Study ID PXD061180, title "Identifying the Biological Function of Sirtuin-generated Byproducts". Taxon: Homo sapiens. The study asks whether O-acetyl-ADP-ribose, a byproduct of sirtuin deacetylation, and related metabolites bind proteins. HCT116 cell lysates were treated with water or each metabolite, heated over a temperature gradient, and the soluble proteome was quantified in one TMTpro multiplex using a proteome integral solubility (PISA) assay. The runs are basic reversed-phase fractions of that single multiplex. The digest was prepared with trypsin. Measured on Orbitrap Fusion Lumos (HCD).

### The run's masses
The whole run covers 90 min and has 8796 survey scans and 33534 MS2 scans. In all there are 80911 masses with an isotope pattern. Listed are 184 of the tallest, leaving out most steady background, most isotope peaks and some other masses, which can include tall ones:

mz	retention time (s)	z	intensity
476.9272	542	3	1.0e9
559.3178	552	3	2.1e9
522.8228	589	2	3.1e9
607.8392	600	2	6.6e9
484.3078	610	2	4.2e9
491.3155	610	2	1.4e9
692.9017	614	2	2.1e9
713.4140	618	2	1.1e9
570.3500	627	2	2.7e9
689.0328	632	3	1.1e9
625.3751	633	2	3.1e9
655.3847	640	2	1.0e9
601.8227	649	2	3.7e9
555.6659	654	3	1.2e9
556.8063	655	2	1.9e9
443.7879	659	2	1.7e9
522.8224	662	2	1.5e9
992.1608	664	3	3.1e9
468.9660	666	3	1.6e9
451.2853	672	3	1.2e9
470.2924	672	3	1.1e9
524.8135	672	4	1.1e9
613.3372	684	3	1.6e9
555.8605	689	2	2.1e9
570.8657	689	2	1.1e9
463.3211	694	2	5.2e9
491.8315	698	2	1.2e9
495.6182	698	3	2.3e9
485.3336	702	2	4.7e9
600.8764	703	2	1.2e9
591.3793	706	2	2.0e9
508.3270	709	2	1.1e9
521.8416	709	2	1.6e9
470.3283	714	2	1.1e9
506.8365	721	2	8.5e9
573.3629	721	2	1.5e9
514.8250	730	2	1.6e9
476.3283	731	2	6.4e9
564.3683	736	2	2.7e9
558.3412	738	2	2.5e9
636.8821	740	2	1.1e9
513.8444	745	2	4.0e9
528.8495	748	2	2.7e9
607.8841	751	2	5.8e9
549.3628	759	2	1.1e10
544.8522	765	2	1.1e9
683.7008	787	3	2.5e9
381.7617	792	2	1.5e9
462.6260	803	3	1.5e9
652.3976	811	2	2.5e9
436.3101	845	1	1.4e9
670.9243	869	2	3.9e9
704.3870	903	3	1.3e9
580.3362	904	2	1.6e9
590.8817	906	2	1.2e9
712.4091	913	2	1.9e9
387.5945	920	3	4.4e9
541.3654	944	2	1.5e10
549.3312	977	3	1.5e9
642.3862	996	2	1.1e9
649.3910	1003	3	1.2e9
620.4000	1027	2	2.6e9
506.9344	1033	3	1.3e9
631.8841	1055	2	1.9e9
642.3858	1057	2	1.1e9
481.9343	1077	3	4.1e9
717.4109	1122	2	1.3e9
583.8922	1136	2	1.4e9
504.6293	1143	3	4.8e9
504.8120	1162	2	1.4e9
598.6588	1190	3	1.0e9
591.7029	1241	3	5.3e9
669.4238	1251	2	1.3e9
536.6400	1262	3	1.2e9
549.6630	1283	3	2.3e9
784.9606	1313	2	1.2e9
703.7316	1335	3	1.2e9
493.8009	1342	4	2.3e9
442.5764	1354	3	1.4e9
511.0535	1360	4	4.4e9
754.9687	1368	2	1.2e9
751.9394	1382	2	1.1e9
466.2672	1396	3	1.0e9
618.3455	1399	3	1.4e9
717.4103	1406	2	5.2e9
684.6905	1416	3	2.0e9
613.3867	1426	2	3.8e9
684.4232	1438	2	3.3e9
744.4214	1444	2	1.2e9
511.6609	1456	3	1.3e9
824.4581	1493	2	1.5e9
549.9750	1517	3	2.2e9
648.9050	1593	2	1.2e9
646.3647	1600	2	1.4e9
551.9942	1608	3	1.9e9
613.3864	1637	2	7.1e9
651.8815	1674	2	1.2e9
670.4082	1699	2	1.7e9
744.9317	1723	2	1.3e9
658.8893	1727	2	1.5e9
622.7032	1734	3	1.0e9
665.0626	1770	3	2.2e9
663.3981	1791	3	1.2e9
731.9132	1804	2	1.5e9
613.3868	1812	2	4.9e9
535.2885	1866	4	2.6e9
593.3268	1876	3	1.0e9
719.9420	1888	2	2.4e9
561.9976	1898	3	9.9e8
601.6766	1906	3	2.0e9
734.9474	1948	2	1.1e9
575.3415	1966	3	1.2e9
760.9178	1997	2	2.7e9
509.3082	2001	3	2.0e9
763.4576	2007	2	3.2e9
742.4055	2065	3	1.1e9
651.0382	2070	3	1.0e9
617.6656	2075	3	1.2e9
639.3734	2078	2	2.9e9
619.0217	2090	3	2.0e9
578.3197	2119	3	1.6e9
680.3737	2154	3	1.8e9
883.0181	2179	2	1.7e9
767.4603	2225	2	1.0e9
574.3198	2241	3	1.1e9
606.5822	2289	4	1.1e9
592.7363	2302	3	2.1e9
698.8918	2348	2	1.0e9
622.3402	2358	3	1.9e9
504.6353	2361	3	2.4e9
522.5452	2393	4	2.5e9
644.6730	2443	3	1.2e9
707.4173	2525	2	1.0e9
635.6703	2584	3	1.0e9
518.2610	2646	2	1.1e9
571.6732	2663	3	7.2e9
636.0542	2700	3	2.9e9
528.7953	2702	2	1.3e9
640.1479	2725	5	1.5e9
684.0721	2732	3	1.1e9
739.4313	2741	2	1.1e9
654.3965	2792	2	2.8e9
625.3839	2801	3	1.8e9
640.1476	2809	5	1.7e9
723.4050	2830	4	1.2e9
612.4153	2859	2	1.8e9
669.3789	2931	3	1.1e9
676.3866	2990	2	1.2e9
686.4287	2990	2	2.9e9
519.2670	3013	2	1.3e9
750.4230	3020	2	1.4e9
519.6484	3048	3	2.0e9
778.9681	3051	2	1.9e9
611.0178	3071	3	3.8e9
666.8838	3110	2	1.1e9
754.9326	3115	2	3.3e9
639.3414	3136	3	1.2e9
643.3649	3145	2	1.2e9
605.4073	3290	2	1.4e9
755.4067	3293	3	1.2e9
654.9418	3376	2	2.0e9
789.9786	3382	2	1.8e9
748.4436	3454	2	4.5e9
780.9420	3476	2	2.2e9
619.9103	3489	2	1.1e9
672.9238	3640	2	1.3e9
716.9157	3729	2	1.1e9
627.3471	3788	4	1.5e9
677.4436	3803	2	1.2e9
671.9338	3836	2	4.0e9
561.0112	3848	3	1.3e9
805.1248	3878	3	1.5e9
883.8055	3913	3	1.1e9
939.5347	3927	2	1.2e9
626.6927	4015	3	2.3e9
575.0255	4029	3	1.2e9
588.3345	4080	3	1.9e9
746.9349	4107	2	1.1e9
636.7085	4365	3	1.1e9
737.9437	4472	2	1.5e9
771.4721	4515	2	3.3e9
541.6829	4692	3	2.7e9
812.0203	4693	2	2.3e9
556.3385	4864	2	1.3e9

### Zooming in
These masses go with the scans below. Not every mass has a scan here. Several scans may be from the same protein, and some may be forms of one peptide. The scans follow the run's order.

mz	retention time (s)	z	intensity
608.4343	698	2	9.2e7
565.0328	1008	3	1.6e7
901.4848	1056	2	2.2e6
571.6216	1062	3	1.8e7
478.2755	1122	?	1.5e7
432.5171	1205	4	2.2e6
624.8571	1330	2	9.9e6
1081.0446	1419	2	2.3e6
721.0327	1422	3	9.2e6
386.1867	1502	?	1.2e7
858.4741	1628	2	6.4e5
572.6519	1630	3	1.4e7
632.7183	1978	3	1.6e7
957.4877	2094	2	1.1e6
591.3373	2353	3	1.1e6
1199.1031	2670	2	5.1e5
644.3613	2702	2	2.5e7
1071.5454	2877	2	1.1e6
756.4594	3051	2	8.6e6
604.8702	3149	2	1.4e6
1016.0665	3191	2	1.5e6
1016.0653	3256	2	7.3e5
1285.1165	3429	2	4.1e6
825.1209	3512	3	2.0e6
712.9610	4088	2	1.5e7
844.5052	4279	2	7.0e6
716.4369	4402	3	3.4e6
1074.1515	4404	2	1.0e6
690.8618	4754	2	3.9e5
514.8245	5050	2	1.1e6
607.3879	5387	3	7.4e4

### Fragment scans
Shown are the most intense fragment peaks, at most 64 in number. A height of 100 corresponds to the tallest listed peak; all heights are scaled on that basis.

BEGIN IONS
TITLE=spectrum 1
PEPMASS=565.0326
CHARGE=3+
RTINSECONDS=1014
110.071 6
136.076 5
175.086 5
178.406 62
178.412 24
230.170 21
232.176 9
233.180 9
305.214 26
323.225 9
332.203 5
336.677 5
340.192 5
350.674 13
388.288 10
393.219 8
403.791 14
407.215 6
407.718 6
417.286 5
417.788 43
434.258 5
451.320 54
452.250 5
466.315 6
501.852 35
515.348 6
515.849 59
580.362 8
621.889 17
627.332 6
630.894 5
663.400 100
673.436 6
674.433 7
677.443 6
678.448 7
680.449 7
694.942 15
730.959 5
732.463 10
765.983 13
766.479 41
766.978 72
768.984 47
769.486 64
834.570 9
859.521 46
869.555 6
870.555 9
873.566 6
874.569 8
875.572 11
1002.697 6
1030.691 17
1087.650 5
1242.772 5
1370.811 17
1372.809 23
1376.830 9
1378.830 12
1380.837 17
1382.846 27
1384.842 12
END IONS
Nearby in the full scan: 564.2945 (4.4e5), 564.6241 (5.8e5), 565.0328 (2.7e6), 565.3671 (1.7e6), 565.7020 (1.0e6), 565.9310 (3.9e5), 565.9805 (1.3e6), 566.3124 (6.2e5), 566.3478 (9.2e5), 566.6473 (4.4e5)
Annotation:
* 305.214 = whole tag
* 332.203 = y3²⁺
* 417.788 = b2²⁺
* 451.320 = y1
* 466.315 = b3²⁺
* 515.849 = b4²⁺
* 621.889 = b6²⁺
* 663.400 = y3
* 834.570 = b2
* 859.521 = y5
* 1002.697 = a4
* 1030.691 = b4
* 1242.772 = b6
Suggested sequence: [+304.2071]-PK[+304.2071]PVPDK[+304.2071]
Confidence: 0.65
Protein: Antiviral innate immune response receptor RIG-I (RIGI, O95786), if the peptide is right

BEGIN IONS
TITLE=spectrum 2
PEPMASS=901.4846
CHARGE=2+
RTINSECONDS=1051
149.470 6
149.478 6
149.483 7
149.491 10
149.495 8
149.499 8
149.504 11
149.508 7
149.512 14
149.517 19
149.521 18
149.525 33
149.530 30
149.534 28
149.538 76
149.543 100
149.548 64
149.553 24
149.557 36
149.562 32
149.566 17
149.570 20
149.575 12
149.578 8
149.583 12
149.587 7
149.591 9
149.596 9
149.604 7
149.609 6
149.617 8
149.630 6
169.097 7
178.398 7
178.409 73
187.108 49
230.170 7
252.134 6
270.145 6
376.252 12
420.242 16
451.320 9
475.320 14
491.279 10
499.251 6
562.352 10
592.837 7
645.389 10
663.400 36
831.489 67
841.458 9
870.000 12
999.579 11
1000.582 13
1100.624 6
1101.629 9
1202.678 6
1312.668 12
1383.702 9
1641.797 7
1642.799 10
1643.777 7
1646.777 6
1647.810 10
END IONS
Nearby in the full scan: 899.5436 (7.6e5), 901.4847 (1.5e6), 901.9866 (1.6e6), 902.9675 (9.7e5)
Annotation: no assignments
Suggested sequence: unidentified

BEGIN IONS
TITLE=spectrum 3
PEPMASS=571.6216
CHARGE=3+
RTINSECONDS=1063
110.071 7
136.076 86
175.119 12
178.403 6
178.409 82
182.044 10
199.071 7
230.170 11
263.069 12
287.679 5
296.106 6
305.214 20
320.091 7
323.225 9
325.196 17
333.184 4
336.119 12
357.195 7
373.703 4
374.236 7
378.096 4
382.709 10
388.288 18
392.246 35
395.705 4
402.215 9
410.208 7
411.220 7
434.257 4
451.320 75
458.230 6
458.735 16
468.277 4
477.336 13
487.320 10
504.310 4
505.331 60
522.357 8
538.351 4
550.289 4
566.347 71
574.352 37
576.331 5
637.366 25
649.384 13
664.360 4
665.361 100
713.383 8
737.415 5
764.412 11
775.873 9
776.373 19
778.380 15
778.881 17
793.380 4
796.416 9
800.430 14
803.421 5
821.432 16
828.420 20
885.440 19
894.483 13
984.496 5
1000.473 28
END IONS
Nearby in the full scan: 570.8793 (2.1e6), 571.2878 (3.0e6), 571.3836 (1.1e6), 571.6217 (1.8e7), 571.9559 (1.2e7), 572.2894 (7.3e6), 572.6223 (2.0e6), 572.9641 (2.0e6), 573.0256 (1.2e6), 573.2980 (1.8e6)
Annotation:
* 136.076 = immonium Y
* 263.069 = internal-DM[+15.9949]
* 305.214 = whole tag
* 320.091 = internal-GDM[+15.9949]
* 325.196 = y3-CH4SO²⁺
* 336.119 = internal-YGD
* 357.195 = y3²⁺
* 378.096 = internal-DM[+15.9949]D
* 392.246 = b1
* 451.320 = y1
* 477.336 = a2
* 487.320 = b2-H2O
* 505.331 = b2
* 550.289 = precursor-CH4SO³⁺
* 566.347 = y2
* 637.366 = a3
* 649.384 = y3-CH4SO
* 665.361 = b3
* 713.383 = y3
* 764.412 = y4-CH4SO
* 800.430 = a4
* 821.432 = y5-CH4SO
* 828.420 = b4
* 885.440 = b5
* 984.496 = y6-CH4SO
* 1000.473 = b6
Suggested sequence: [+304.2071]-SLC[+57.0215]YGDM[+15.9949]DK[+304.2071]
Confidence: 0.99
Protein: Copine-3 (CPNE3, O75131)

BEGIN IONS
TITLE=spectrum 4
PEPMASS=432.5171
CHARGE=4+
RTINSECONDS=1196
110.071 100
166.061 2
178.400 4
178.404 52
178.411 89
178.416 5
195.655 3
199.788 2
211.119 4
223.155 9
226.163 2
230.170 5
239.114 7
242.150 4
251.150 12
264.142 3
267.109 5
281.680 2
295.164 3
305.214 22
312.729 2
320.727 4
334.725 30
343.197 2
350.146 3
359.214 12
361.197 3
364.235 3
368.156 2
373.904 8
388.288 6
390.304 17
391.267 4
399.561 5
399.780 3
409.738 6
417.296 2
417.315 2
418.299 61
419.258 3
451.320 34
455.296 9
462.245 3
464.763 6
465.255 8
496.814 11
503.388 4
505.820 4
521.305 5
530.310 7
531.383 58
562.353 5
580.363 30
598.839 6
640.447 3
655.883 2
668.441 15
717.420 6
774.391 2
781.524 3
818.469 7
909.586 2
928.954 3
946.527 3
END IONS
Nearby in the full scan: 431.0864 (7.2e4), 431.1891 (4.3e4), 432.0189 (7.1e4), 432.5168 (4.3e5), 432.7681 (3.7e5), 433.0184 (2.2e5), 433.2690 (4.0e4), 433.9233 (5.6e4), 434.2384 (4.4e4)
Annotation:
* 110.071 = immonium H
* 211.119 = internal-TH-CO
* 223.155 = internal-LH-CO
* 226.163 = y1²⁺
* 239.114 = internal-TH
* 242.150 = internal-IQ
* 251.150 = internal-LH
* 267.109 = internal-HE
* 281.680 = y2-H2O²⁺
* 305.214 = whole tag
* 334.725 = b3²⁺
* 343.197 = internal-IQT
* 350.146 = internal-THE-H2O
* 359.214 = y3²⁺
* 364.235 = internal-LHI
* 368.156 = internal-THE
* 390.304 = a1
* 391.267 = b4²⁺
* 399.561 = y7³⁺
* 409.738 = y4²⁺
* 418.299 = b1
* 451.320 = y1
* 455.296 = b5²⁺
* 464.763 = y5-H2O²⁺
* 465.255 = y5-NH3²⁺
* 496.814 = b6-H2O²⁺
* 503.388 = a2
* 505.820 = b6²⁺
* 521.305 = y6-H2O²⁺
* 530.310 = y6²⁺
* 531.383 = b2
* 562.353 = y2-H2O
* 580.363 = y2
* 598.839 = y7²⁺
* 640.447 = a3
* 668.441 = b3
* 717.420 = y3
* 781.524 = b4
* 818.469 = y4
* 909.586 = b5
* 946.527 = y5
Suggested sequence: [+304.2071]-ILHIQTHEK[+304.2071]
Confidence: 0.99
Protein: Antiviral innate immune response receptor RIG-I (RIGI, O95786)

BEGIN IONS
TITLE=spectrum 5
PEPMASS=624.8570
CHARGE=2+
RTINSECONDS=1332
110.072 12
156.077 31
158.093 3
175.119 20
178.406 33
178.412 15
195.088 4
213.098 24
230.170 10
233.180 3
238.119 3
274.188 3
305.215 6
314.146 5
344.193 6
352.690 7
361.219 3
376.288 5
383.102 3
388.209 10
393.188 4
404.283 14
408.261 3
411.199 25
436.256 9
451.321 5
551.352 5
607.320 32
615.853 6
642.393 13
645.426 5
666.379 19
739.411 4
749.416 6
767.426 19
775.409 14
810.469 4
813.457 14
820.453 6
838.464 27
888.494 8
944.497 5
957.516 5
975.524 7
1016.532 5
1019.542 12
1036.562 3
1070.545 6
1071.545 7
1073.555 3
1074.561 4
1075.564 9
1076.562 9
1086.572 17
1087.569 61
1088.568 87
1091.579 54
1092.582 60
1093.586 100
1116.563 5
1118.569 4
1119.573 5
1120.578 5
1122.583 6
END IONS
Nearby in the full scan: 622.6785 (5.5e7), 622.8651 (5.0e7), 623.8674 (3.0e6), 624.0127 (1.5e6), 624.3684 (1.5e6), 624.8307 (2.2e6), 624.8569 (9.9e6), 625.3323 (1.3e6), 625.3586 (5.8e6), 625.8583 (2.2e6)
Annotation:
* 158.093 = y1-NH3
* 175.119 = y1
* 274.188 = y2
* 305.215 = whole tag
* 344.193 = y3-NH3
* 361.219 = y3
* 408.261 = a1
* 436.256 = b1
* 607.320 = b3
* 615.853 = precursor-H2O²⁺
* 642.393 = y6
* 739.411 = y7-NH3
* 775.409 = b5
* 813.457 = y8
* 888.494 = b6
* 957.516 = b7-H2O
* 975.524 = b7
Suggested sequence: [+304.2071]-MGNPALSVR
Confidence: 0.99
Protein: Trafficking protein particle complex subunit 9 (TRAPPC9, Q96Q05)

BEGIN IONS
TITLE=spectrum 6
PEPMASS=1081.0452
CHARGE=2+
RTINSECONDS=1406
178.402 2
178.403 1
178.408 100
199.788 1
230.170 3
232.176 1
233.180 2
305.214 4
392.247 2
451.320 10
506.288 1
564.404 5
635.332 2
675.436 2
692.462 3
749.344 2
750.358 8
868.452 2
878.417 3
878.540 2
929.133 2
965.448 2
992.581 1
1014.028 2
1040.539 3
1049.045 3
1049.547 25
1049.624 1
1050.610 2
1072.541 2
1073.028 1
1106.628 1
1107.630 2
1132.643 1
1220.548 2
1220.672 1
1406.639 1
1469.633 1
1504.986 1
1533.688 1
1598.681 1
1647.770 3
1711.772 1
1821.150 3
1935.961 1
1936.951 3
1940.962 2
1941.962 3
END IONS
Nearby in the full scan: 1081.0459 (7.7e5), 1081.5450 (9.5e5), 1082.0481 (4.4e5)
Annotation:
* 305.214 = whole tag
* 392.247 = b1
* 451.320 = y1
* 506.288 = b2
* 564.404 = y2
* 635.332 = b3
* 675.436 = y3-NH3
* 692.462 = y3
* 750.358 = b4
* 878.417 = b5
* 878.540 = y4
* 965.448 = b6
* 992.581 = y5
* 1049.045 = precursor-CH4SO²⁺
* 1072.541 = precursor-NH3²⁺
* 1132.643 = y7-CH4SO
* 1469.633 = b10
* 1533.688 = b11-CH4SO
Suggested sequence: [+304.2071]-SNEDQSM[+15.9949]GNWQIK[+304.2071]
Confidence: 0.99
Protein: Prelamin-A/C (LMNA, P02545)

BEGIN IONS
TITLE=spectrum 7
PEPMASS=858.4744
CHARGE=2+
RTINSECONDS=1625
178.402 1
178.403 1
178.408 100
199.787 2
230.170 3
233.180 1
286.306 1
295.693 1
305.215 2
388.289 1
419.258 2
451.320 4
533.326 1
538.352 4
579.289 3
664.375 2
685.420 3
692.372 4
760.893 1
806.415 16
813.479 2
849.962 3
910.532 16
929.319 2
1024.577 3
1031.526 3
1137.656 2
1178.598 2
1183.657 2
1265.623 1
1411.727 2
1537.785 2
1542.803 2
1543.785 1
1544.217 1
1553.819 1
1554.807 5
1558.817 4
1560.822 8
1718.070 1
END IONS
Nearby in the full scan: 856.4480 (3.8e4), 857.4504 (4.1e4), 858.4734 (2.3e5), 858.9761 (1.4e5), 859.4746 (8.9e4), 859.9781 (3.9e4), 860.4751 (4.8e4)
Annotation:
* 305.215 = whole tag
* 419.258 = b1
* 451.320 = y1
* 538.352 = y2
* 579.289 = b2
* 664.375 = a3
* 685.420 = y3
* 692.372 = b3
* 806.415 = b4
* 813.479 = y4
* 849.962 = precursor-NH3²⁺
* 910.532 = y5
* 1024.577 = y6
* 1031.526 = b6
* 1137.656 = y7
* 1178.598 = b7
* 1265.623 = b8
Suggested sequence: [+304.2071]-NC[+57.0215]LNPQFSK[+304.2071]
Confidence: 0.99
Protein: Copine-3 (CPNE3, O75131)

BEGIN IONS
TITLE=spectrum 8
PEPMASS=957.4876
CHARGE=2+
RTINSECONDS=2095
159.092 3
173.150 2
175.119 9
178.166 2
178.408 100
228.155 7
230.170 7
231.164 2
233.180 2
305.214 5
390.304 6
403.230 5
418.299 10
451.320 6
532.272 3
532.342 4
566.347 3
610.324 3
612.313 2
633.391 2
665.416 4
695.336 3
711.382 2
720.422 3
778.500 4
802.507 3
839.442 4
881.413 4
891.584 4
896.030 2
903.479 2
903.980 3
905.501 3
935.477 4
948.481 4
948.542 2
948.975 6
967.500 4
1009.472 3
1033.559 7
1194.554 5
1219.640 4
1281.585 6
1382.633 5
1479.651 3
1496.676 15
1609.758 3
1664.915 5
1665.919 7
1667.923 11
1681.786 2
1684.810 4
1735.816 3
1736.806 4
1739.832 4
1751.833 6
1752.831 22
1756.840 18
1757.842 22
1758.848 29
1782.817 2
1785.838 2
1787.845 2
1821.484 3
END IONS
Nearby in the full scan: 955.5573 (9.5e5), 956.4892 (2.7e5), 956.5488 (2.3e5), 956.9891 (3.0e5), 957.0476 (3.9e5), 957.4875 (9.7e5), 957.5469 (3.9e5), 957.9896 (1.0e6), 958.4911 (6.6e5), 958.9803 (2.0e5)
Annotation:
* 159.092 = immonium W
* 175.119 = y1
* 305.214 = whole tag
* 390.304 = a1
* 403.230 = y3
* 418.299 = b1
* 532.272 = y4
* 532.342 = b2
* 633.391 = b3
* 695.336 = y5
* 720.422 = b4
* 881.413 = y6
* 905.501 = b6
* 948.481 = precursor-H2O²⁺
* 948.975 = precursor-NH3²⁺
* 1009.472 = y7
* 1033.559 = b7
* 1194.554 = y9
* 1219.640 = b8
* 1281.585 = y10
* 1382.633 = y11
* 1479.651 = y12-NH3
* 1496.676 = y12
Suggested sequence: [+304.2071]-LNTSGQQWYEVER
Confidence: 0.99
Protein: Copine-3 (CPNE3, O75131)

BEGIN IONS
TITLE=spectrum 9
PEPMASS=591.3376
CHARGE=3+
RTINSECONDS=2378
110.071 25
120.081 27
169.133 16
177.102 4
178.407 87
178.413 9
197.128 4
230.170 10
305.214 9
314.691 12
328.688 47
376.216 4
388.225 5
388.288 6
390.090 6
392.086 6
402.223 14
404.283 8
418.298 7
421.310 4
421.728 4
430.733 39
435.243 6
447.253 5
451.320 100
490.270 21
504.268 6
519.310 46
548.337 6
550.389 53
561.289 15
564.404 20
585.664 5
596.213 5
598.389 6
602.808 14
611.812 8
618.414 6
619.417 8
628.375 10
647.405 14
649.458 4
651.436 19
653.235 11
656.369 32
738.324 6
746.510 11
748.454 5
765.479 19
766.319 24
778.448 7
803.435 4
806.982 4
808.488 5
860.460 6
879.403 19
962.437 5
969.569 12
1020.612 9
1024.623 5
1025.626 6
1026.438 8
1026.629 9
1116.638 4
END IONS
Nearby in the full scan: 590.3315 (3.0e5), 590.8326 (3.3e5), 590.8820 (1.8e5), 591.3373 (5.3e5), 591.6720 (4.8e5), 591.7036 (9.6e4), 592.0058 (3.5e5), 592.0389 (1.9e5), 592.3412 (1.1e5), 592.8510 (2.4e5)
Annotation:
* 110.071 = immonium H
* 120.081 = immonium F
* 305.214 = whole tag
* 328.688 = b3²⁺
* 402.223 = b4²⁺
* 404.283 = b1
* 421.728 = b5-H2O²⁺
* 430.733 = b5²⁺
* 451.320 = y1
* 504.268 = b6²⁺
* 519.310 = b2
* 550.389 = y2
* 561.289 = b7²⁺
* 585.664 = precursor-NH3³⁺
* 602.808 = b8-H2O²⁺
* 611.812 = b8²⁺
* 628.375 = a3
* 651.436 = y3
* 656.369 = b3
* 748.454 = y4-NH3
* 765.479 = y4
* 803.435 = b4
* 860.460 = b5
* 969.569 = y6
* 1116.638 = y7
Suggested sequence: [+304.2071]-VDHFGFNTVK[+304.2071]
Confidence: 0.99
Protein: Lysosomal Pro-X carboxypeptidase (PRCP, P42785)

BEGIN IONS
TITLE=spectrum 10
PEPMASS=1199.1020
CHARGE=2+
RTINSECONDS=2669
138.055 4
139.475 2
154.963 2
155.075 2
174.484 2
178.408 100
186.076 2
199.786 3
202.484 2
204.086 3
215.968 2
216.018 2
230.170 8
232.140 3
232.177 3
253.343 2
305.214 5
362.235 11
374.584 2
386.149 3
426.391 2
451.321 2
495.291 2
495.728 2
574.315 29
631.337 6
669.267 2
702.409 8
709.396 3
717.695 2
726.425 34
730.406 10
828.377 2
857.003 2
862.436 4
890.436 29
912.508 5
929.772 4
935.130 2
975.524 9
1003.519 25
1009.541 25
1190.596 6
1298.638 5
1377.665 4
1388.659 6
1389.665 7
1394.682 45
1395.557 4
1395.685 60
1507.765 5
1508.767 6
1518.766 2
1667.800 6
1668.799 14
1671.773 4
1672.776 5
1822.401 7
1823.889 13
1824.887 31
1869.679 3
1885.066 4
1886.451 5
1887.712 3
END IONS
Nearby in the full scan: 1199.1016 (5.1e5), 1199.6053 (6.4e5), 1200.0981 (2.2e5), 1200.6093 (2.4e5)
Annotation:
* 232.140 = y2
* 305.214 = whole tag
* 362.235 = b1
* 386.149 = internal-PC[+57.0215]Q
* 495.291 = internal-PGQLV
* 574.315 = b3
* 631.337 = b4
* 669.267 = internal-PC[+57.0215]QPGE
* 702.409 = a5
* 709.396 = y7-NH3
* 726.425 = y7
* 730.406 = b5
* 862.436 = a6
* 890.436 = b6
* 975.524 = a7
* 1003.519 = b7
* 1009.541 = y10
* 1190.596 = precursor-NH3²⁺
* 1377.665 = y13-NH3
* 1388.659 = b10
* 1389.665 = b10 iso1
* 1394.682 = y13
* 1395.685 = y13 iso1
* 1507.765 = y14
* 1508.767 = y14 iso1
* 1667.800 = y15
* 1671.773 = b13
* 1672.776 = b13 iso1
* 1823.889 = y17
Suggested sequence: [+304.2071]-GPDGVC[+57.0215]IPC[+57.0215]QPGEPGQLVGR
Confidence: 0.99
Protein: Long-chain fatty acid transport protein 4 (SLC27A4, Q6P1M0)

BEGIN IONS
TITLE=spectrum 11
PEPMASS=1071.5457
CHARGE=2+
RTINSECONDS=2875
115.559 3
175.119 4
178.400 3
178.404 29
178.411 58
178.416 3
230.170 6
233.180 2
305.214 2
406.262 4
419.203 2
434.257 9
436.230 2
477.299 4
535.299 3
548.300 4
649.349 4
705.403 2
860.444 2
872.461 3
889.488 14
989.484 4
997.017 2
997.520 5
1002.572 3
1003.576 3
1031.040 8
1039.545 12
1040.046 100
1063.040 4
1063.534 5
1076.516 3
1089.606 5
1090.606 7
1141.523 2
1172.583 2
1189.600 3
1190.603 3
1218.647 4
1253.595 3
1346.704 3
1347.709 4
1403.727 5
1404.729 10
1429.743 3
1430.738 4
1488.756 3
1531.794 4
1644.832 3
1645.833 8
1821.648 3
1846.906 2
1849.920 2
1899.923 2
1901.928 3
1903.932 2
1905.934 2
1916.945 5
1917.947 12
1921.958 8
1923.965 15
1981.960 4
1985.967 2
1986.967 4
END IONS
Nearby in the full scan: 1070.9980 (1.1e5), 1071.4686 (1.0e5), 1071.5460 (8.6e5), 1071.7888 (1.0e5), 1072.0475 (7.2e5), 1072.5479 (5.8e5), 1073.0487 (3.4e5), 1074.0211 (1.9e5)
Annotation:
* 175.119 = y1
* 305.214 = whole tag
* 406.262 = a1
* 419.203 = y3-NH3
* 434.257 = b1
* 436.230 = y3
* 535.299 = y4
* 548.300 = b2
* 649.349 = b3
* 705.403 = y6
* 860.444 = b5-CH4SO
* 872.461 = y8-NH3
* 889.488 = y8
* 989.484 = b6-CH4SO
* 1002.572 = y9
* 1003.576 = y9 iso1
* 1039.545 = precursor-CH4SO²⁺
* 1063.040 = precursor-NH3²⁺
* 1063.534 = precursor-NH3²⁺ iso1
* 1076.516 = b7-CH4SO
* 1089.606 = y10
* 1189.600 = b8-CH4SO
* 1190.603 = b8-CH4SO iso1
* 1218.647 = y11
* 1253.595 = b8
* 1346.704 = y12
* 1347.709 = y12 iso1
* 1429.743 = y13-CH4SO
* 1430.738 = y13-CH4SO iso1
* 1644.832 = y15-CH4SO
Suggested sequence: [+304.2071]-ENTM[+15.9949]QESLPSGIVNFR
Confidence: 0.99
Protein: Telomere-associated protein RIF1 (RIF1, Q5UIP0)

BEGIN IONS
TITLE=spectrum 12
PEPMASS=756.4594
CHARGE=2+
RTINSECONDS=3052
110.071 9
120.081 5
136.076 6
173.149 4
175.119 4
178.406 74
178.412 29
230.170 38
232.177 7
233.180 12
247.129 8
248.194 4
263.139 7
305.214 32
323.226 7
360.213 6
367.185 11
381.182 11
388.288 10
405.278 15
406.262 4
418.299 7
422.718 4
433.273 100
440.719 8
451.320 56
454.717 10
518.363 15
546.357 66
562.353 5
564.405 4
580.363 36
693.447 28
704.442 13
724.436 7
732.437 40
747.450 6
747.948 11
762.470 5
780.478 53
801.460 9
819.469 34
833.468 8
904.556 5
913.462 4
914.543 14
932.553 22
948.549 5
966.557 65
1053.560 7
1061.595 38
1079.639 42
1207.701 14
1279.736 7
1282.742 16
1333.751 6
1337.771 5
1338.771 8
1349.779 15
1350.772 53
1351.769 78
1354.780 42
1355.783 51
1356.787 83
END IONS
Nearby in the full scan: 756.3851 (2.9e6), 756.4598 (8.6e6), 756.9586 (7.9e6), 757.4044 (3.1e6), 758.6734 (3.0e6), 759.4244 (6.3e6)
Annotation:
* 305.214 = whole tag
* 405.278 = a1
* 433.273 = b1
* 451.320 = y1
* 518.363 = a2
* 546.357 = b2
* 562.353 = y2-H2O
* 580.363 = y2
* 693.447 = y3
* 704.442 = a3
* 732.437 = b3
* 747.450 = precursor-H2O²⁺
* 747.948 = precursor-NH3²⁺
* 762.470 = y4-H2O
* 780.478 = y4
* 801.460 = b4-H2O
* 819.469 = b4
* 904.556 = a5
* 914.543 = b5-H2O
* 932.553 = b5
* 948.549 = y5-H2O
* 966.557 = y5
* 1061.595 = b6
* 1079.639 = y6
Suggested sequence: [+304.2071]-QIWSLEK[+304.2071]
Confidence: 0.99
Protein: Kinesin-like protein KIF13B (KIF13B, Q9NQT8)

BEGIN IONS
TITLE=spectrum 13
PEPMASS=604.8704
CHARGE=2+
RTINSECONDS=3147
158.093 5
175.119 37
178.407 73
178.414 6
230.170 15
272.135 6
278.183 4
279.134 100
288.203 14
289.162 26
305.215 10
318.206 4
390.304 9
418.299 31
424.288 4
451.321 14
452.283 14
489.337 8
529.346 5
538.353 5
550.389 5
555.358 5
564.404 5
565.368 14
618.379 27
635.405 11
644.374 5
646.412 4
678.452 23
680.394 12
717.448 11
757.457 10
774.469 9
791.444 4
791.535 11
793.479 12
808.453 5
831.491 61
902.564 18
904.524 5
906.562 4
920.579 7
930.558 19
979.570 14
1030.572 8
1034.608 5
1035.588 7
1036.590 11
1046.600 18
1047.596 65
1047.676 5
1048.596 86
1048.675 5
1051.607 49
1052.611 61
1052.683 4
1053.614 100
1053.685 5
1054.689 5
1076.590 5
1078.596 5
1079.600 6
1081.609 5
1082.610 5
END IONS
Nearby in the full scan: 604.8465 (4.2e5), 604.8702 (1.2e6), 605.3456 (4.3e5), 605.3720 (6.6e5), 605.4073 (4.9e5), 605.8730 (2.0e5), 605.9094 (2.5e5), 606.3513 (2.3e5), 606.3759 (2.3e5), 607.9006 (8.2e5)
Annotation:
* 158.093 = y1-NH3
* 175.119 = y1
* 305.215 = whole tag
* 424.288 = a1
* 452.283 = b1
* 529.346 = y4
* 680.394 = b3
* 757.457 = y6
* 793.479 = b4
* 906.562 = b5
Suggested sequence: [+304.2071]-FVEILQR
Confidence: 0.90
Protein: Fanconi-associated nuclease 1 (FAN1, Q9Y2M0)

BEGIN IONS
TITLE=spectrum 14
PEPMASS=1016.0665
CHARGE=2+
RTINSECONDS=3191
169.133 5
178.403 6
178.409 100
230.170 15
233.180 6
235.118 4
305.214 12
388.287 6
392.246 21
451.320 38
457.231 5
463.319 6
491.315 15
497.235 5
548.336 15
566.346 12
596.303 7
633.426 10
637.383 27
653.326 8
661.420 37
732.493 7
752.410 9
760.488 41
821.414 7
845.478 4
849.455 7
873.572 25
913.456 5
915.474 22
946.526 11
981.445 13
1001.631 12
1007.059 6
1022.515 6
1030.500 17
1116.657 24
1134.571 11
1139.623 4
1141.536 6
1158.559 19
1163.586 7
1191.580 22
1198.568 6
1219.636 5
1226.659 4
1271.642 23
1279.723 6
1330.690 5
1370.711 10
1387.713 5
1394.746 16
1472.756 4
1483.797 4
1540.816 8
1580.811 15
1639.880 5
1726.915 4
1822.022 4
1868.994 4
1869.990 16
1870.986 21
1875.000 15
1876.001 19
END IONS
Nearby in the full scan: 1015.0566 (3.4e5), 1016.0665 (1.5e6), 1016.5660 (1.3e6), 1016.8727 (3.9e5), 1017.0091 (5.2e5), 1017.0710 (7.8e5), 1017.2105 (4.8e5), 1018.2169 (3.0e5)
Annotation:
* 305.214 = whole tag
* 392.246 = b1
* 451.320 = y1
* 463.319 = a2
* 491.315 = b2
* 548.336 = b3
* 566.346 = y2
* 633.426 = a4
* 637.383 = y3
* 661.420 = b4
* 732.493 = a5
* 752.410 = y4
* 760.488 = b5
* 873.572 = b6
* 915.474 = y5
* 1001.631 = b7
* 1007.059 = precursor-H2O²⁺
* 1030.500 = y6
* 1116.657 = b8
* 1141.536 = y7-NH3
* 1158.559 = y7
* 1271.642 = y8
* 1279.723 = b9
* 1370.711 = y9
* 1394.746 = b10
* 1483.797 = y10
* 1540.816 = y11
* 1580.811 = b12
* 1639.880 = y12
Suggested sequence: [+304.2071]-SVGLVIQDYDADK[+304.2071]
Confidence: 0.99
Protein: Copine-3 (CPNE3, O75131)

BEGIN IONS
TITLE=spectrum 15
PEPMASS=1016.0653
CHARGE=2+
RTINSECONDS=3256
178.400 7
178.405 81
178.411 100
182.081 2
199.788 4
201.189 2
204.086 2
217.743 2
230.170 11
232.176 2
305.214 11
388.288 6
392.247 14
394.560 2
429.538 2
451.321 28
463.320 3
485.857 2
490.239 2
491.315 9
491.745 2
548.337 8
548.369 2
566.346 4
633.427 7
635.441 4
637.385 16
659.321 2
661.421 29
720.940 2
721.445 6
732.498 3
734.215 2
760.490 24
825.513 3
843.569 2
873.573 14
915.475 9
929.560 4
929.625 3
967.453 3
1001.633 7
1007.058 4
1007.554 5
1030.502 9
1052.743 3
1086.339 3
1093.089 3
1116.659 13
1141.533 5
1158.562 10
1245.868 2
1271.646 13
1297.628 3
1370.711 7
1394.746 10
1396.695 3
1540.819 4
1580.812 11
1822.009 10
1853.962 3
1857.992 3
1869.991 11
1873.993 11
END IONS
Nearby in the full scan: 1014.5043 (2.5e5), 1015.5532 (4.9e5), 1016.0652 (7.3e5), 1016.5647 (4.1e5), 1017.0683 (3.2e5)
Same precursor as scan 14. Recurring here: that scan's y2, y3, y5, y6, y7, y8, y9 and y11.
Annotation:
* 305.214 = whole tag
* 392.247 = b1
* 451.321 = y1
* 463.320 = a2
* 491.315 = b2
* 548.337 = b3
* 566.346 = y2
* 633.427 = a4
* 637.385 = y3
* 661.421 = b4
* 732.498 = a5
* 760.490 = b5
* 873.573 = b6
* 915.475 = y5
* 1001.633 = b7
* 1007.058 = precursor-H2O²⁺
* 1007.554 = precursor-NH3²⁺
* 1030.502 = y6
* 1116.659 = b8
* 1141.533 = y7-NH3
* 1158.562 = y7
* 1271.646 = y8
* 1370.711 = y9
* 1394.746 = b10
* 1540.819 = y11
* 1580.812 = b12
Suggested sequence: [+304.2071]-SVGLVIQDYDADK[+304.2071]
Confidence: 0.99
Protein: Copine-3 (CPNE3, O75131)

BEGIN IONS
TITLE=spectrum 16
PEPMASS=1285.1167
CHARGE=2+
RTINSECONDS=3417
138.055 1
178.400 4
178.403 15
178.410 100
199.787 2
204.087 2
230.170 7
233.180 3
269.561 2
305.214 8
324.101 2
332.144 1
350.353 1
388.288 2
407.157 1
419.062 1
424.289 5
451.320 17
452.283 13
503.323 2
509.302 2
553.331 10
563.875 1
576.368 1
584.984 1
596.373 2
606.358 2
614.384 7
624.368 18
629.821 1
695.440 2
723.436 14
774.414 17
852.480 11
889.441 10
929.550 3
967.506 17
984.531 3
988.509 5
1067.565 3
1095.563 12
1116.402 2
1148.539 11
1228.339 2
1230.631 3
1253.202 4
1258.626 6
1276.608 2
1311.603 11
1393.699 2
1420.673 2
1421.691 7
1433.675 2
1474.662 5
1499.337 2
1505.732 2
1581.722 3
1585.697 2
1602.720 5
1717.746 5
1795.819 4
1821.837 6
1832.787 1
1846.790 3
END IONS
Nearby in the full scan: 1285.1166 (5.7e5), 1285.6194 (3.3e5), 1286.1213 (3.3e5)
Annotation:
* 305.214 = whole tag
* 324.101 = internal-YC[+57.0215]
* 407.157 = internal-DQY
* 424.289 = a1
* 451.320 = y1
* 452.283 = b1
* 553.331 = b2
* 596.373 = a3
* 606.358 = b3-H2O
* 614.384 = y2
* 624.368 = b3
* 695.440 = a4
* 723.436 = b4
* 774.414 = y3
* 852.480 = b5
* 889.441 = y4
* 967.506 = b6
* 988.509 = y5
* 1067.565 = a7
* 1095.563 = b7
* 1148.539 = y6
* 1230.631 = a8
* 1258.626 = b8
* 1276.608 = precursor-NH3²⁺
* 1311.603 = y7
* 1393.699 = a9
* 1421.691 = b9
* 1474.662 = y8
* 1581.722 = b10
* 1585.697 = y9-NH3
* 1602.720 = y9
* 1717.746 = y10
* 1795.819 = b12
* 1846.790 = y11
Suggested sequence: [+304.2071]-FTAVEDQYYC[+57.0215]VDC[+57.0215]YK[+304.2071]
Confidence: 0.99
Protein: Four and a half LIM domains protein 1 (FHL1, Q13642)

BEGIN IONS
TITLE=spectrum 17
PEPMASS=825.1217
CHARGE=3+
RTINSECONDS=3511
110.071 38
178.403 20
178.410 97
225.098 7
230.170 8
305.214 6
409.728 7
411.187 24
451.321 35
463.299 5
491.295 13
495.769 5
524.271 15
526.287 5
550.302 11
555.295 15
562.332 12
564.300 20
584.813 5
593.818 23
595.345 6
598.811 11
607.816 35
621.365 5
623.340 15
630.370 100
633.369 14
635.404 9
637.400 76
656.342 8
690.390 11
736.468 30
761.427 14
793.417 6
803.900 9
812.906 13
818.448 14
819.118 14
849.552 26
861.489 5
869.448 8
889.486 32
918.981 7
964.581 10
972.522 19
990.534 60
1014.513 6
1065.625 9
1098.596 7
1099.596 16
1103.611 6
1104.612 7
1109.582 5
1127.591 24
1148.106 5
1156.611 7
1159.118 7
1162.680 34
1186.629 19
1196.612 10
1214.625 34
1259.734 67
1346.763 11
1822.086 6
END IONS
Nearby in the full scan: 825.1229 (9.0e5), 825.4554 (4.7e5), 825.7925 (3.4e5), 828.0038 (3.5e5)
Annotation:
* 110.071 = immonium H
* 225.098 = internal-HS
* 305.214 = whole tag
* 411.187 = internal-PPTD
* 451.321 = y1
* 463.299 = a1
* 491.295 = b1
* 524.271 = internal-PPTDL
* 526.287 = internal-PTDLV
* 555.295 = b9-H2O²⁺
* 562.332 = b2
* 564.300 = b9²⁺
* 598.811 = b10-H2O²⁺
* 607.816 = b10²⁺
* 621.365 = y8-H2O²⁺
* 623.340 = internal-PPTDLV
* 630.370 = y8²⁺
* 633.369 = b3
* 637.400 = y2
* 656.342 = b11²⁺
* 690.390 = b4
* 736.468 = y3
* 761.427 = b5
* 803.900 = b14-H2O²⁺
* 812.906 = b14²⁺
* 818.448 = b6
* 819.118 = precursor-H2O³⁺
* 849.552 = y4
* 861.489 = a7
* 869.448 = b15²⁺
* 889.486 = b7
* 918.981 = b16²⁺
* 964.581 = y5
* 972.522 = b8-H2O
* 990.534 = b8
* 1065.625 = y6
* 1099.596 = a9
* 1109.582 = b9-H2O
* 1127.591 = b9
* 1162.680 = y7
* 1186.629 = a10
* 1196.612 = b10-H2O
* 1214.625 = b10
* 1259.734 = y8
* 1346.763 = y9
Suggested sequence: [+304.2071]-WAAGAGATHSPPTDLVWK[+304.2071]
Confidence: 0.99
Protein: Prelamin-A/C (LMNA, P02545)

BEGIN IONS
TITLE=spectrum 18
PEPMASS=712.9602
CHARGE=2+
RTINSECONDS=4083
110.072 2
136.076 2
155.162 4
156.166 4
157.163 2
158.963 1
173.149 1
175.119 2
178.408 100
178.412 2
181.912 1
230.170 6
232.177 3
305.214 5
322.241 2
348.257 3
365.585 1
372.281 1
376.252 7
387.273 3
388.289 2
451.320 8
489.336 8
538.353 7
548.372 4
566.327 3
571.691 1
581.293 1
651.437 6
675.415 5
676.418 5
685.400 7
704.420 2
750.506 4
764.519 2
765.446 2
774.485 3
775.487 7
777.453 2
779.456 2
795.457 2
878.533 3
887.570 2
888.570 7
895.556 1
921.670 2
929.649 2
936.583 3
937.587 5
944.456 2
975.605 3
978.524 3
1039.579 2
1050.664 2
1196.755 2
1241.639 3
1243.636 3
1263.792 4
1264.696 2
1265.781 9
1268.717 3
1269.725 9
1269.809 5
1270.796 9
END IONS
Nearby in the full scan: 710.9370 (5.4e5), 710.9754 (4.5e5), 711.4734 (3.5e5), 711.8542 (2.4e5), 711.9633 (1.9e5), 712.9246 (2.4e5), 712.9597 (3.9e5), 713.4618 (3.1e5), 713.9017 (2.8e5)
Annotation:
* 305.214 = whole tag
* 348.257 = a1
* 376.252 = b1
* 451.320 = y1
* 489.336 = b2
* 538.353 = y2
* 651.437 = y3
* 675.415 = b3
* 750.506 = y4
* 774.485 = b4
* 887.570 = b5
* 936.583 = y5
Suggested sequence: [+304.2071]-ALWVISK[+304.2071]
Confidence: 0.99
Protein: Telomere-associated protein RIF1 (RIF1, Q5UIP0)

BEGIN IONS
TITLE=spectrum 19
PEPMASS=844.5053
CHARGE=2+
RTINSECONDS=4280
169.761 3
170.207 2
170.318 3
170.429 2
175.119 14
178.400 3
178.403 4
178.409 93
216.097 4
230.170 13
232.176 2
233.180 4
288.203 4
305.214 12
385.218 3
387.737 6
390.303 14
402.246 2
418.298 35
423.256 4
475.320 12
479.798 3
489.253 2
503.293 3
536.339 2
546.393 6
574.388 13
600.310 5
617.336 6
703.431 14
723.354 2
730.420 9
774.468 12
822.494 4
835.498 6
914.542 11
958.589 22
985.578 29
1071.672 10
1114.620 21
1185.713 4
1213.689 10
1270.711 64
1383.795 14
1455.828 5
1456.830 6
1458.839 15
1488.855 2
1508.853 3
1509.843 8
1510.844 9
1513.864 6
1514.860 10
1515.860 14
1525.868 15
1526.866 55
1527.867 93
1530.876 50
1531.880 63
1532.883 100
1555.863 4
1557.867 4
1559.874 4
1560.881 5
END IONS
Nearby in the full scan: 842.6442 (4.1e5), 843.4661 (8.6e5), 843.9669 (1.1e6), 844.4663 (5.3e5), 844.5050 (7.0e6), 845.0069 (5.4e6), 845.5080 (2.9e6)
Annotation:
* 175.119 = y1
* 288.203 = y2
* 305.214 = whole tag
* 385.218 = y3-NH3
* 390.303 = a1
* 402.246 = y3
* 418.298 = b1
* 475.320 = b2
* 503.293 = y4
* 546.393 = a3
* 574.388 = b3
* 600.310 = y5-NH3
* 617.336 = y5
* 703.431 = b4
* 730.420 = y6
* 774.468 = b5
* 835.498 = precursor-H2O²⁺
* 914.542 = y8
* 958.589 = b7
* 985.578 = y9
* 1071.672 = b8
* 1114.620 = y10
* 1185.713 = b9
* 1213.689 = y11
* 1270.711 = y12
Suggested sequence: [+304.2071]-LGVEAALINTNLR
Confidence: 0.99
Protein: Long-chain fatty acid transport protein 4 (SLC27A4, Q6P1M0)

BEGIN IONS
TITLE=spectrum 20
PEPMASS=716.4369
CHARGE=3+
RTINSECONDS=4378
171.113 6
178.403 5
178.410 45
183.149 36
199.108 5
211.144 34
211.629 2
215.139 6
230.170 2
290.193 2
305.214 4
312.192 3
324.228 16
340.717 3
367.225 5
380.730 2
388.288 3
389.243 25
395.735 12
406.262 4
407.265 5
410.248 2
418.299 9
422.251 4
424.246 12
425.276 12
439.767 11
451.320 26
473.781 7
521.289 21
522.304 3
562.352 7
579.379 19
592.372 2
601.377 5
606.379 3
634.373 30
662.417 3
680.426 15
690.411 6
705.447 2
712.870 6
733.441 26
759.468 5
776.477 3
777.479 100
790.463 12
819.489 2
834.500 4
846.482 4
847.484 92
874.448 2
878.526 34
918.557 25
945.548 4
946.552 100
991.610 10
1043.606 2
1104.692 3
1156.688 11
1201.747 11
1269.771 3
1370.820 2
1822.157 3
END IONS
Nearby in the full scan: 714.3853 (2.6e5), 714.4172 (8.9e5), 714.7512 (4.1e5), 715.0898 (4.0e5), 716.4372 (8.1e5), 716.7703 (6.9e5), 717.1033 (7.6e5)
Annotation:
* 171.113 = internal-TP-CO
* 183.149 = internal-PI-CO
* 199.108 = internal-TP
* 211.144 = internal-PI
* 215.139 = internal-IT
* 290.193 = y2²⁺
* 305.214 = whole tag
* 312.192 = internal-ITP
* 324.228 = internal-PII
* 340.717 = y3²⁺
* 380.730 = y4-NH3²⁺
* 389.243 = y4²⁺
* 406.262 = b1
* 425.276 = internal-PIIT
* 439.767 = y5²⁺
* 451.320 = y1
* 521.289 = b2
* 562.352 = y2-NH3
* 579.379 = y2
* 592.372 = y8-H2O²⁺
* 601.377 = y8²⁺
* 606.379 = a3
* 634.373 = b3
* 662.417 = y3-H2O
* 680.426 = y3
* 705.447 = a4
* 733.441 = b4
* 759.468 = y4-H2O
* 777.479 = y4
* 790.463 = b5
* 819.489 = a6
* 847.484 = b6
* 878.526 = y5
* 918.557 = a7
* 946.552 = b7
* 991.610 = y6
* 1043.606 = b8
* 1104.692 = y7
* 1156.688 = b9
* 1201.747 = y8
* 1269.771 = b10
* 1370.820 = b11
Suggested sequence: [+304.2071]-TDIVGGVPIITPTQK[+304.2071]
Confidence: 0.99
Protein: Pleckstrin homology domain-containing family A member 1 (PLEKHA1, Q9HB21)

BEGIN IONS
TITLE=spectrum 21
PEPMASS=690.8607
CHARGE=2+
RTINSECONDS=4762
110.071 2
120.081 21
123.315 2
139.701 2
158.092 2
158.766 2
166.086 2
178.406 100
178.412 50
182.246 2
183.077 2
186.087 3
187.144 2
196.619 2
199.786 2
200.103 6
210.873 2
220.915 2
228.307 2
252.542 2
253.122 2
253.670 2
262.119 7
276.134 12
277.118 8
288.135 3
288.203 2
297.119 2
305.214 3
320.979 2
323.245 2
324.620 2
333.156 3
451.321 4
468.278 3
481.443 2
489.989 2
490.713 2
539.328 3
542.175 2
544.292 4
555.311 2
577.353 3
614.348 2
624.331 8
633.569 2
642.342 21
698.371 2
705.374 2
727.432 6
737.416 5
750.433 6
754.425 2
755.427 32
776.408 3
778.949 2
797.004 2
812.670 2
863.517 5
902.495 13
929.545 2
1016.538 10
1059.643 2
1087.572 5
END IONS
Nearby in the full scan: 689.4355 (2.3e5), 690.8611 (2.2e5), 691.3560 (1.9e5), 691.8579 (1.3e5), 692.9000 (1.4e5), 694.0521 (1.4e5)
Annotation:
* 120.081 = immonium F
* 166.086 = y1
* 276.134 = y2-H2O
* 277.118 = y2-NH3
* 305.214 = whole tag
* 333.156 = internal-FNA
* 468.278 = b1
* 555.311 = b2
* 614.348 = a3
* 624.331 = b3-H2O
* 642.342 = b3
* 727.432 = a4
* 737.416 = b4-H2O
* 755.427 = b4
* 902.495 = b5
* 1016.538 = b6
* 1087.572 = b7
Suggested sequence: [+304.2071]-YSSIFNAQF
Confidence: 0.99
Protein: Probable proline--tRNA ligase, mitochondrial (PARS2, Q7L3T8)

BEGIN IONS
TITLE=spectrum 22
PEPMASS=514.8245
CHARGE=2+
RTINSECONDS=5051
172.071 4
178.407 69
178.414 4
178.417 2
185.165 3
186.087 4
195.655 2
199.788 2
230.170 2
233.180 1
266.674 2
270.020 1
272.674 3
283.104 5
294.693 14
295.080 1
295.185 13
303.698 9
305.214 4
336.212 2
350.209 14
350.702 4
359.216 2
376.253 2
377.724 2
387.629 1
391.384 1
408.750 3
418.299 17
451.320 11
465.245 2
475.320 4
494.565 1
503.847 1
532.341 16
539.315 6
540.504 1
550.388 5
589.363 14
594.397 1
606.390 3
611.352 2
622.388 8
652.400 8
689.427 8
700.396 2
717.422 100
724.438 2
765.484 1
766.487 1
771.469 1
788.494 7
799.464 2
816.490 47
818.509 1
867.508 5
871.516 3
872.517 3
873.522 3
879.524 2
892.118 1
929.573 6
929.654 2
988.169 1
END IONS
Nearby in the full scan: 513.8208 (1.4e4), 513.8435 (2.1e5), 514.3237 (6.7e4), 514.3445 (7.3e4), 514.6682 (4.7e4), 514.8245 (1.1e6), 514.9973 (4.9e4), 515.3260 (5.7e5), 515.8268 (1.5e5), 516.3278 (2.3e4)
Annotation: no assignments
Suggested sequence: unassigned

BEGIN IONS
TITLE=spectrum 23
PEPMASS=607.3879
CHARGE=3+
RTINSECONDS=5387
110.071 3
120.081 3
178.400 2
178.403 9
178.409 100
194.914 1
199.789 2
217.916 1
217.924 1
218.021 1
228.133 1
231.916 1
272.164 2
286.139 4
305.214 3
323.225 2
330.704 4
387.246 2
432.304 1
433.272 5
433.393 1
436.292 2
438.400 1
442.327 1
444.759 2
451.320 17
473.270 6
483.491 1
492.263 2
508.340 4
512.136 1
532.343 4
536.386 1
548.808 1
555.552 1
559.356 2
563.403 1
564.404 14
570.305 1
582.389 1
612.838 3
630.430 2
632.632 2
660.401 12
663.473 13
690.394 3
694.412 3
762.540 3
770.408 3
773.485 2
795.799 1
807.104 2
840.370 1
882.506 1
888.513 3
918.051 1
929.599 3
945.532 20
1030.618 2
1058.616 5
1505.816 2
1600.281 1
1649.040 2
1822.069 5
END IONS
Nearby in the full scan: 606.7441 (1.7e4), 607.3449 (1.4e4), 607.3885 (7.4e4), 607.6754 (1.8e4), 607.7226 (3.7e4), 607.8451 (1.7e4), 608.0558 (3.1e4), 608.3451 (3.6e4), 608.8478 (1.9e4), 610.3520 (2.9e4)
Annotation:
* 286.139 = internal-IDG
* 305.214 = whole tag
* 433.272 = b1
* 451.320 = y1
* 532.343 = b2
* 564.404 = y2
* 660.401 = b3
* 663.473 = y3
* 762.540 = y4
* 773.485 = b4
* 888.513 = b5
* 945.532 = b6
* 1030.618 = a7
* 1058.616 = b7
Suggested sequence: [+304.2071]-QVQIDGLVVLK[+304.2071]
Confidence: 0.99
Protein: Eukaryotic translation initiation factor 3 subunit H (EIF3H, O15372)

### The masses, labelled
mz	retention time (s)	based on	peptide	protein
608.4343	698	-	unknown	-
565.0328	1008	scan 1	[+304.2071]-PK[+304.2071]PVPDK[+304.2071] (uncertain)	RIGI, if the peptide is right
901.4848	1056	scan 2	unknown	-
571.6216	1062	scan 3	[+304.2071]-SLC[+57.0215]YGDM[+15.9949]DK[+304.2071]	CPNE3
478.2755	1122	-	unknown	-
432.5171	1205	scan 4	[+304.2071]-ILHIQTHEK[+304.2071]	RIGI
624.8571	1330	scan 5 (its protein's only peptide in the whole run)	[+304.2071]-MGNPALSVR	TRAPPC9 (rests on one peptide)
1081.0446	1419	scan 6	[+304.2071]-SNEDQSM[+15.9949]GNWQIK[+304.2071]	LMNA
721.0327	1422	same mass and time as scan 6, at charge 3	[+304.2071]-SNEDQSM[+15.9949]GNWQIK[+304.2071]	LMNA
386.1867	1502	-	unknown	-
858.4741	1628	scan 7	[+304.2071]-NC[+57.0215]LNPQFSK[+304.2071]	CPNE3
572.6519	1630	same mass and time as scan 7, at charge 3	[+304.2071]-NC[+57.0215]LNPQFSK[+304.2071]	CPNE3
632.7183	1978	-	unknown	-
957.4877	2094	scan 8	[+304.2071]-LNTSGQQWYEVER	CPNE3
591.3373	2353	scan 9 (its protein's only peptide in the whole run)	[+304.2071]-VDHFGFNTVK[+304.2071]	PRCP (rests on one peptide)
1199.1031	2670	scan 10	[+304.2071]-GPDGVC[+57.0215]IPC[+57.0215]QPGEPGQLVGR	SLC27A4
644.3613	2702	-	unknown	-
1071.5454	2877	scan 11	[+304.2071]-ENTM[+15.9949]QESLPSGIVNFR	RIF1
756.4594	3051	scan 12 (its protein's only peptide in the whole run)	[+304.2071]-QIWSLEK[+304.2071]	KIF13B (rests on one peptide)
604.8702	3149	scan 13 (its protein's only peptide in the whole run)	[+304.2071]-FVEILQR	FAN1 (rests on one peptide)
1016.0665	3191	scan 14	[+304.2071]-SVGLVIQDYDADK[+304.2071]	CPNE3
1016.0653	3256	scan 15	[+304.2071]-SVGLVIQDYDADK[+304.2071]	CPNE3
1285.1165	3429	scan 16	[+304.2071]-FTAVEDQYYC[+57.0215]VDC[+57.0215]YK[+304.2071]	FHL1
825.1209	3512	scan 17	[+304.2071]-WAAGAGATHSPPTDLVWK[+304.2071]	LMNA
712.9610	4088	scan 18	[+304.2071]-ALWVISK[+304.2071]	RIF1
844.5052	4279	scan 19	[+304.2071]-LGVEAALINTNLR	SLC27A4
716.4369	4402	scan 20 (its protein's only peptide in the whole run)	[+304.2071]-TDIVGGVPIITPTQK[+304.2071]	PLEKHA1 (rests on one peptide)
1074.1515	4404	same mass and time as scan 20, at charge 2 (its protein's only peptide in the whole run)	[+304.2071]-TDIVGGVPIITPTQK[+304.2071]	PLEKHA1 (rests on one peptide)
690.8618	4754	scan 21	[+304.2071]-YSSIFNAQF	PARS2
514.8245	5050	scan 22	unknown	-
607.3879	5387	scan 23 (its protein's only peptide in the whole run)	[+304.2071]-QVQIDGLVVLK[+304.2071]	EIF3H (rests on one peptide)

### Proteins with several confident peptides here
- Scans 3, 7, 8, 14 and 15: 4 peptides of Copine-3 (CPNE3, O75131). These scans cover residues 35-47, 53-61, 200-208 and 328-340 of its 537 residues.
- Scans 6 and 17: 2 peptides of Prelamin-A/C (LMNA, P02545). These scans cover residues 458-470 and 498-515 of its 664 residues.
- Scans 10 and 19: 2 peptides of Long-chain fatty acid transport protein 4 (SLC27A4, Q6P1M0). These scans cover residues 149-161 and 431-450 of its 643 residues.
- Scans 11 and 18: 2 peptides of Telomere-associated protein RIF1 (RIF1, Q5UIP0). These scans cover residues 119-125 and 1820-1835 of its 2472 residues.